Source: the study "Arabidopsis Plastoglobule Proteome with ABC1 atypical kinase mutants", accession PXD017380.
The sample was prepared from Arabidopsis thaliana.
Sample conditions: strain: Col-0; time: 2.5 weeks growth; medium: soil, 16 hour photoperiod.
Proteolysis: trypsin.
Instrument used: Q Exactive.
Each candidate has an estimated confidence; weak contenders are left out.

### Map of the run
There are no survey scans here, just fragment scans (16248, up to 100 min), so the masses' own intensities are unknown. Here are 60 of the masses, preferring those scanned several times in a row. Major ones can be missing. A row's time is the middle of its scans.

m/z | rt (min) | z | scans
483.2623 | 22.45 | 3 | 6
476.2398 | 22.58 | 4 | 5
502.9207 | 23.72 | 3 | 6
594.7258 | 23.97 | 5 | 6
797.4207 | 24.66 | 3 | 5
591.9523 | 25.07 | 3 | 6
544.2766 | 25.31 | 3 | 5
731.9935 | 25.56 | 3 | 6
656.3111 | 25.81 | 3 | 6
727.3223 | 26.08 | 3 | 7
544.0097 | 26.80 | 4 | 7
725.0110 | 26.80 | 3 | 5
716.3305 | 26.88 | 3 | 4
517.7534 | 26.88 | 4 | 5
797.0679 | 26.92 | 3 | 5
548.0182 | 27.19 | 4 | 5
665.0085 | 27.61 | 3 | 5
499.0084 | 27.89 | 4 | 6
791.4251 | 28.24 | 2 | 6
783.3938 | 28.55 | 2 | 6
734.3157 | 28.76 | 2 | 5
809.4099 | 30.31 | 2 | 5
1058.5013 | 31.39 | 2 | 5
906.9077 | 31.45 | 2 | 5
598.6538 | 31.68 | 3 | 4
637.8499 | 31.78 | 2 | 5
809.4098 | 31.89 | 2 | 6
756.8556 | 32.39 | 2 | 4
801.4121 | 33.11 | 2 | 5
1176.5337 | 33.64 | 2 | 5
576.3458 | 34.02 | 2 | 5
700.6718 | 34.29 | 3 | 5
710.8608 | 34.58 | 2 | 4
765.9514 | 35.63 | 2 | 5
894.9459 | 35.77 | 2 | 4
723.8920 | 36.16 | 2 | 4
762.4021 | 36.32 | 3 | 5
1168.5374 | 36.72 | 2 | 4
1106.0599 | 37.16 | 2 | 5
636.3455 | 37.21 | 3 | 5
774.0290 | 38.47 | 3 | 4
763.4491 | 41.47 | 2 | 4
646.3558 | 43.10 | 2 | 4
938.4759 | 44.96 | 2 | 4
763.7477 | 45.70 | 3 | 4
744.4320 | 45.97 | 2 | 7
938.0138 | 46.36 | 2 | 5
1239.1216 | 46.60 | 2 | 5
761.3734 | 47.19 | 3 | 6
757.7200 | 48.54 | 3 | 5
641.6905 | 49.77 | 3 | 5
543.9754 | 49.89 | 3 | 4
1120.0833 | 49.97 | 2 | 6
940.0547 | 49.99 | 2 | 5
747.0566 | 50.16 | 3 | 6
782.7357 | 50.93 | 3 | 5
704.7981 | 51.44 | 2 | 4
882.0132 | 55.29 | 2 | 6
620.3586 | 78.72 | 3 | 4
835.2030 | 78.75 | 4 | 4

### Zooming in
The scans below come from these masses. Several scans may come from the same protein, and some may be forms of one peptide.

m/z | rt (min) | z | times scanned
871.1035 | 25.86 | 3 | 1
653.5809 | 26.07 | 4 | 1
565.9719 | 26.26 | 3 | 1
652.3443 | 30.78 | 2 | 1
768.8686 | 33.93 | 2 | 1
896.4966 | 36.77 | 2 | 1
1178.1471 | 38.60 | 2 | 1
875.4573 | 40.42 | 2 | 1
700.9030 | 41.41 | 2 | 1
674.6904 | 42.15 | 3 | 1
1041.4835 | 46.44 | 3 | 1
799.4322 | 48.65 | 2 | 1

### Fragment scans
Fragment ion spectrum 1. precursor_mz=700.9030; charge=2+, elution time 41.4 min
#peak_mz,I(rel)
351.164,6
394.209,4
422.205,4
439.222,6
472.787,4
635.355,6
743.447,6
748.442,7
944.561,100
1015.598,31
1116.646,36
Candidate sequences:
#1 GNLTAPVIFALER: strong, 90%
Explained peaks: [(944.561, "y_8"), (1116.646, "y_10"), (1015.598, "y_9"), (748.442, "y_6"), (635.355, "y_5"), (472.787, "y_8^2")]

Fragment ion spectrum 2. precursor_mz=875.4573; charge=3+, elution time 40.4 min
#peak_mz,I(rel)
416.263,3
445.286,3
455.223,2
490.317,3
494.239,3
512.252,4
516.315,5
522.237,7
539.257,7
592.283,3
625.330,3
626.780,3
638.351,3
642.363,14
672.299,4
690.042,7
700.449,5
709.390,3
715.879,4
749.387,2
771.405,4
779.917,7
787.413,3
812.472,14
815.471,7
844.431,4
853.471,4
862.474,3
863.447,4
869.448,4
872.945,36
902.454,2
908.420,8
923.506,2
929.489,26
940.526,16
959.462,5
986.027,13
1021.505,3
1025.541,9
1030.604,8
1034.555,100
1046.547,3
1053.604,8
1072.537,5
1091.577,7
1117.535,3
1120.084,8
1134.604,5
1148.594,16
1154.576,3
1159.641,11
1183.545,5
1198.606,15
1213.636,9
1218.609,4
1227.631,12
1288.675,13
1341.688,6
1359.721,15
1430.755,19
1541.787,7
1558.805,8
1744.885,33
Candidate sequences:
#1 GLGTGGNPLLGEQAAEESKDAIANALK: very strong, 99%
Explained peaks: [(1034.555, "y_20^2"), (872.945, "y_17^2"), (1744.885, "y_17"), (929.489, "y_18^2"), (1430.755, "y_14"), (1148.594, "y_23^2"), (1359.721, "y_13"), (1288.675, "y_12"), (986.027, "y_19^2"), (1227.631, "y_25^2"), (1159.641, "y_11"), (1025.541, "y_20-H2O^2"), (1558.805, "y_15"), (1030.604, "y_10"), (1120.084, "y_22^2"), (1541.787, "y_15-NH3"), (815.471, "y_8"), (1091.577, "y_21^2"), (779.917, "y_15^2"), (539.257, "b_7-H2O"), (1341.688, "y_13-H2O"), (516.315, "y_5"), (1218.609, "y_25-H2O^2"), (869.448, "precursor-H2O^3"), (844.431, "y_16^2"), (771.405, "y_15-NH3^2"), (715.879, "y_14^2"), (862.474, "b_10-H2O"), (638.351, "PLLGEQ internal"), (749.387, "b_9-H2O")]

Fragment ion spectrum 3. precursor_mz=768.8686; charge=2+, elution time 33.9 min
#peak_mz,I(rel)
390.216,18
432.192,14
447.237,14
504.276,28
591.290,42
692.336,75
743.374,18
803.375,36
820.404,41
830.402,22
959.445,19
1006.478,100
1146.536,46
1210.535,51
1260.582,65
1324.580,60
Candidate sequences:
#1 VLNGM[Oxidation]WQTSGGWGK: very strong, 99%
Explained peaks: [(1006.478, "y_9"), (692.336, "y_7"), (1260.582, "y_12-CH4SO"), (1324.580, "y_12"), (1210.535, "y_11"), (1146.536, "y_11-CH4SO"), (591.290, "y_6"), (820.404, "y_8"), (803.375, "y_8-NH3"), (390.216, "y_3"), (447.237, "y_4"), (432.192, "LNGM[Oxidation] internal")]

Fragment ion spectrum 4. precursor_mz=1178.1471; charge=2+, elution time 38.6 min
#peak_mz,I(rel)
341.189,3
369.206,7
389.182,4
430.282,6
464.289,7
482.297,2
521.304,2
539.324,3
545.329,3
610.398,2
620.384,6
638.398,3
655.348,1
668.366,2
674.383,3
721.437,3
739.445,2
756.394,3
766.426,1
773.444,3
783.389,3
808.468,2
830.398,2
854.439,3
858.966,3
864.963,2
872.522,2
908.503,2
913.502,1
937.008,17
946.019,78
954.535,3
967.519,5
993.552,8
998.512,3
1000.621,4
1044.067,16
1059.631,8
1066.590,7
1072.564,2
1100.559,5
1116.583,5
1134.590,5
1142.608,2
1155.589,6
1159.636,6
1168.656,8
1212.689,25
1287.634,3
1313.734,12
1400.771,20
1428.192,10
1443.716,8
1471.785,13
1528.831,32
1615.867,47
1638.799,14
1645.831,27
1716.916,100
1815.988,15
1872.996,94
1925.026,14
Candidate sequences:
#1 GPITIGVTSGASTPDKVVEDALVK picked at isotope +1: very strong, 99%
Explained peaks: [(1716.916, "y_17"), (1872.996, "y_19"), (1615.867, "y_16"), (1528.831, "y_15"), (1212.689, "y_11"), (1400.771, "y_13"), (937.008, "y_19^2"), (1044.067, "y_21^2"), (1815.988, "y_18"), (1925.026, "b_20"), (1471.785, "y_14"), (1313.734, "y_12"), (993.552, "y_20^2"), (1168.656, "precursor-H2O^2"), (369.206, "b_4"), (464.289, "b_5-H2O"), (620.384, "b_7-H2O"), (1000.621, "y_9"), (756.394, "y_15-NH3^2"), (998.512, "b_21^2"), (539.324, "b_6"), (773.444, "y_7"), (858.966, "y_17^2"), (954.535, "b_11"), (721.437, "b_8-H2O"), (638.398, "b_7"), (545.329, "y_5"), (674.383, "y_6"), (521.304, "b_6-H2O"), (610.398, "a_7"), (1142.608, "b_13"), (482.297, "b_5"), (668.366, "PDKVVE internal"), (872.522, "y_8"), (808.468, "b_9-H2O"), (739.445, "b_8"), (908.503, "y_18^2")]

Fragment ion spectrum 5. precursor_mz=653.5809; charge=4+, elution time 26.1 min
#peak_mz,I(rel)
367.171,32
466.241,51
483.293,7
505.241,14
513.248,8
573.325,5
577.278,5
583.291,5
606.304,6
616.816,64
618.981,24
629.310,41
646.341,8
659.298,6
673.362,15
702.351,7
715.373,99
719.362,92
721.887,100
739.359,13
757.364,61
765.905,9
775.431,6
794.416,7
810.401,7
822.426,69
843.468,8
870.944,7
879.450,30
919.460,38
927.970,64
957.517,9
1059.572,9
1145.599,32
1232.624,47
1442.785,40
Candidate sequences:
#1 ASHAVYQPNGGSPISSTNKPISENR: very strong, 99%
Explained peaks: [(721.887, "y_13^2"), (715.373, "y_6"), (822.426, "y_16^2"), (927.970, "y_18^2"), (616.816, "y_11^2"), (757.364, "b_7"), (466.241, "b_5"), (1232.624, "y_11"), (629.310, "b_6"), (1442.785, "y_13"), (919.460, "y_18-NH3^2"), (367.171, "b_4"), (1145.599, "y_10"), (879.450, "y_17^2"), (618.981, "y_18^3"), (673.362, "y_12^2"), (505.241, "y_4"), (739.359, "b_7-H2O"), (957.517, "y_8"), (513.248, "b_10^2"), (843.468, "y_7"), (870.944, "y_17-NH3^2")]

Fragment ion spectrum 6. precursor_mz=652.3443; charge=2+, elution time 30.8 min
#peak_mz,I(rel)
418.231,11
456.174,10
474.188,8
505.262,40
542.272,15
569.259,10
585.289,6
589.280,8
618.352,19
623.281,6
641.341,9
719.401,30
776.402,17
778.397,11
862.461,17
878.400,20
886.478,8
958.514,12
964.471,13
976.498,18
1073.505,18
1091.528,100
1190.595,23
Candidate sequences: not identified

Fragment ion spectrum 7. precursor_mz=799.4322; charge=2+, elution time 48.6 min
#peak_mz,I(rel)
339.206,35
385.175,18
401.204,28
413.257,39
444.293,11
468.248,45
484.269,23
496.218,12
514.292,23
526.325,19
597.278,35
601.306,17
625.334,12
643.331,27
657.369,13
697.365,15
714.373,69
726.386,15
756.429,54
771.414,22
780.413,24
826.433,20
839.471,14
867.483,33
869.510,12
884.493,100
Candidate sequences:
#1 AVLELMNLPQIEEV: strong, 90%
Explained peaks: [(884.493, "b_8"), (714.373, "y_6"), (468.248, "PQIE internal"), (339.206, "LPQ internal"), (771.414, "b_7"), (526.325, "b_5"), (657.369, "b_6")]

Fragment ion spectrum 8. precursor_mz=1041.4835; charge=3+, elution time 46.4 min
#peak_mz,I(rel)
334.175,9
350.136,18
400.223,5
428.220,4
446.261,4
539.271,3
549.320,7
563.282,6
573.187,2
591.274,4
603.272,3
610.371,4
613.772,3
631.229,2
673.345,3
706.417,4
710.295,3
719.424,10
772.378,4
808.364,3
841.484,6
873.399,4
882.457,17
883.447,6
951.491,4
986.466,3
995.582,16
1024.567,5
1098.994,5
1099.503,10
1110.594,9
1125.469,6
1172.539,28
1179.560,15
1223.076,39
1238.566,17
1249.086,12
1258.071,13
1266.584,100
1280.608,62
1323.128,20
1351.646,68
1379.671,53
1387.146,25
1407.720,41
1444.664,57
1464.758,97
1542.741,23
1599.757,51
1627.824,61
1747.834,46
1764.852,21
Candidate sequences:
#1 YADAGLSTFDMADHYGPAEDLYGIFINR: very strong, 99%
Explained peaks: [(1266.584, "y_22^2"), (1464.758, "y_13"), (1351.646, "y_24^2"), (1627.824, "y_14"), (1444.664, "y_26^2"), (1747.834, "y_15-NH3"), (1407.720, "y_12"), (1223.076, "y_21^2"), (1172.539, "y_20^2"), (1387.146, "y_25^2"), (1764.852, "y_15"), (1323.128, "y_23^2"), (350.136, "b_3"), (995.582, "y_8"), (1258.071, "y_22-NH3^2"), (1099.503, "y_19^2 M+1"), (719.424, "y_6"), (1110.594, "y_9"), (549.320, "y_4"), (563.282, "a_6"), (1098.994, "y_19^2"), (591.274, "b_6")]
Apparently also in the isolation window: YAVFGYVTDNEDFLADLK/2 at m/z 1040.50, with b_3 334.175, y_4 446.261, y_6 706.417, y_10 1179.560, y_11 1280.608, y_12 1379.671, y_13 1542.741, y_14 1599.757

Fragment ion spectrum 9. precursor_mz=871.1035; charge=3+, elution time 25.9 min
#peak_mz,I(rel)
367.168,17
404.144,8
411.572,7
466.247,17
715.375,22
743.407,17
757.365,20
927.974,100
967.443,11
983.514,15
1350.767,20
Same neutral mass as scan 5, at another charge and at about the same time. Recurring here: that scan's b_4, b_5, b_7, y_6 and y_18^2.
Candidate sequences:
#1 ASHAVYQPNGGSPISSTNKPISENR: weak, 60%
Explained peaks: [(927.974, "y_18^2"), (715.375, "y_6"), (757.365, "b_7"), (367.168, "b_4"), (466.247, "b_5")]

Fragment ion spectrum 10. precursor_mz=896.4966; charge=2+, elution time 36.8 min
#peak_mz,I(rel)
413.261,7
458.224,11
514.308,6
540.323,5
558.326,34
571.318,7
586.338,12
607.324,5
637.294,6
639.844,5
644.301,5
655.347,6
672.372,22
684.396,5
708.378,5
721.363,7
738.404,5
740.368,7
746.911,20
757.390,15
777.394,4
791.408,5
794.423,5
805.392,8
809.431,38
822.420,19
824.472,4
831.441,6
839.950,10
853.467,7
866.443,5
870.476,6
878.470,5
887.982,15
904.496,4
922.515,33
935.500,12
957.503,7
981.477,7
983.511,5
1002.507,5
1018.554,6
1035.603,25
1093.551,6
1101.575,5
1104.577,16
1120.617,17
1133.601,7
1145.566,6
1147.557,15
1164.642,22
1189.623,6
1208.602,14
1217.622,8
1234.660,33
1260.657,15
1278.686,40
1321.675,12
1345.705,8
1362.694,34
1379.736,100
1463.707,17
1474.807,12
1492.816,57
Candidate sequences:
#1 LWITNEIIHNPTVNK: very strong, 99%
Explained peaks: [(1379.736, "y_12"), (1492.816, "y_13"), (1278.686, "y_11"), (809.431, "y_7"), (558.326, "y_5"), (1362.694, "y_12-NH3"), (922.515, "y_8"), (1234.660, "b_10"), (1035.603, "y_9"), (672.372, "y_6"), (1164.642, "y_10"), (746.911, "y_13^2"), (1120.617, "b_9"), (757.390, "b_6"), (887.982, "precursor-NH3^2"), (1474.807, "y_13-H2O"), (458.224, "ITNE internal"), (839.950, "y_14^2"), (1217.622, "b_10-NH3"), (740.368, "b_6-NH3"), (413.261, "b_3"), (831.441, "y_14-NH3^2"), (870.476, "b_7"), (514.308, "b_4"), (655.347, "y_6-NH3"), (738.404, "y_13-NH3^2"), (708.378, "b_12-NH3^2"), (540.323, "y_5-H2O"), (639.844, "y_11^2"), (904.496, "y_8-H2O")]

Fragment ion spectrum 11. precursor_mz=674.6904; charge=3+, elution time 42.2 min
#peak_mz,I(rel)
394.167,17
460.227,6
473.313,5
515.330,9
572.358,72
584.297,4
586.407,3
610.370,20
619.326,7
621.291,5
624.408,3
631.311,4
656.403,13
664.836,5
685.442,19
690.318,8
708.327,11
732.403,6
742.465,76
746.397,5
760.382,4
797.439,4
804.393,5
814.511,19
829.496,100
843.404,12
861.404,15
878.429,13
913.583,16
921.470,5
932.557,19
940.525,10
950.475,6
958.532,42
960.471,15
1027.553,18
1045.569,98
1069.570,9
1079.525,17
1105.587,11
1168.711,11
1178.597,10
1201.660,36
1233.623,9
Candidate sequences:
#1 TEYLNSLGVSESGLGNLIR: very strong, 99%
Explained peaks: [(829.496, "y_8"), (1045.569, "y_10"), (742.465, "y_7"), (572.358, "y_5"), (958.532, "y_9"), (1201.660, "y_12"), (685.442, "y_6"), (1027.553, "y_10-H2O"), (394.167, "b_3"), (960.471, "b_9-NH3"), (861.404, "b_8-NH3"), (878.429, "b_8"), (708.327, "b_6"), (940.525, "y_9-H2O"), (515.330, "y_4"), (690.318, "b_6-H2O"), (621.291, "b_5"), (804.393, "b_7-NH3")]

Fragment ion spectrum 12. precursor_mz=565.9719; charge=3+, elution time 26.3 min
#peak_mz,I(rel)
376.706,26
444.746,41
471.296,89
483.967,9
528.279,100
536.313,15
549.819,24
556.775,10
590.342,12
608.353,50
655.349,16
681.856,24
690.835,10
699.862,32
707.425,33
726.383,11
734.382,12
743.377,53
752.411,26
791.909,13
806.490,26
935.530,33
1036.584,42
Candidate sequences:
#1 LPSSSSTTEVVHPAVGK: very strong, 99%
Explained peaks: [(528.279, "y_16^3"), (471.296, "y_5"), (743.377, "y_15^2"), (608.353, "y_6"), (1036.584, "y_10"), (935.530, "y_9"), (707.425, "y_7"), (699.862, "y_14^2"), (806.490, "y_8"), (791.909, "y_16^2"), (734.382, "y_15-H2O^2")]

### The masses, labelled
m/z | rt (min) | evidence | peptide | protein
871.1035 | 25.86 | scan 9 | ASHAVYQPNGGSPISSTNKPISENR (uncertain) | OPR3, if the peptide is right
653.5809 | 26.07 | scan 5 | ASHAVYQPNGGSPISSTNKPISENR | OPR3
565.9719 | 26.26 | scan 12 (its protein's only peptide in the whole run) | LPSSSSTTEVVHPAVGK | TDT (rests on one peptide)
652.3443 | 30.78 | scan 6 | unknown | -
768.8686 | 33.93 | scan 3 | VLNGM[Oxidation]WQTSGGWGK | hypothetical protein (A0A7G2EEC1)
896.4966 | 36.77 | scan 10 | LWITNEIIHNPTVNK | ISPH
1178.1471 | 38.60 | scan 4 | GPITIGVTSGASTPDKVVEDALVK picked at isotope +1 | ISPH
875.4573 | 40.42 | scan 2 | GLGTGGNPLLGEQAAEESKDAIANALK | FTSZ1
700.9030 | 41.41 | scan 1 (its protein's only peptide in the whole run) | GNLTAPVIFALER | SPS1 (rests on one peptide)
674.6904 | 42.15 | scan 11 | TEYLNSLGVSESGLGNLIR | ENGD-2
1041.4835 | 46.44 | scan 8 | YADAGLSTFDMADHYGPAEDLYGIFINR | hypothetical protein (A0A7G2EEC1)
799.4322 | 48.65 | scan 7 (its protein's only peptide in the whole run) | AVLELMNLPQIEEV | GLY1 (rests on one peptide)

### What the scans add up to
- Scans 3 and 8: 2 peptides of hypothetical protein (AT9943_LOCUS7852, A0A7G2EEC1). These scans cover residues 61-74 and 87-114 of its 2252 residues.
- Scans 4 and 10: 2 peptides of 4-hydroxy-3-methylbut-2-enyl diphosphate reductase, chloroplastic (ISPH, Q94B35). These scans cover residues 144-158 and 430-453 of its 466 residues.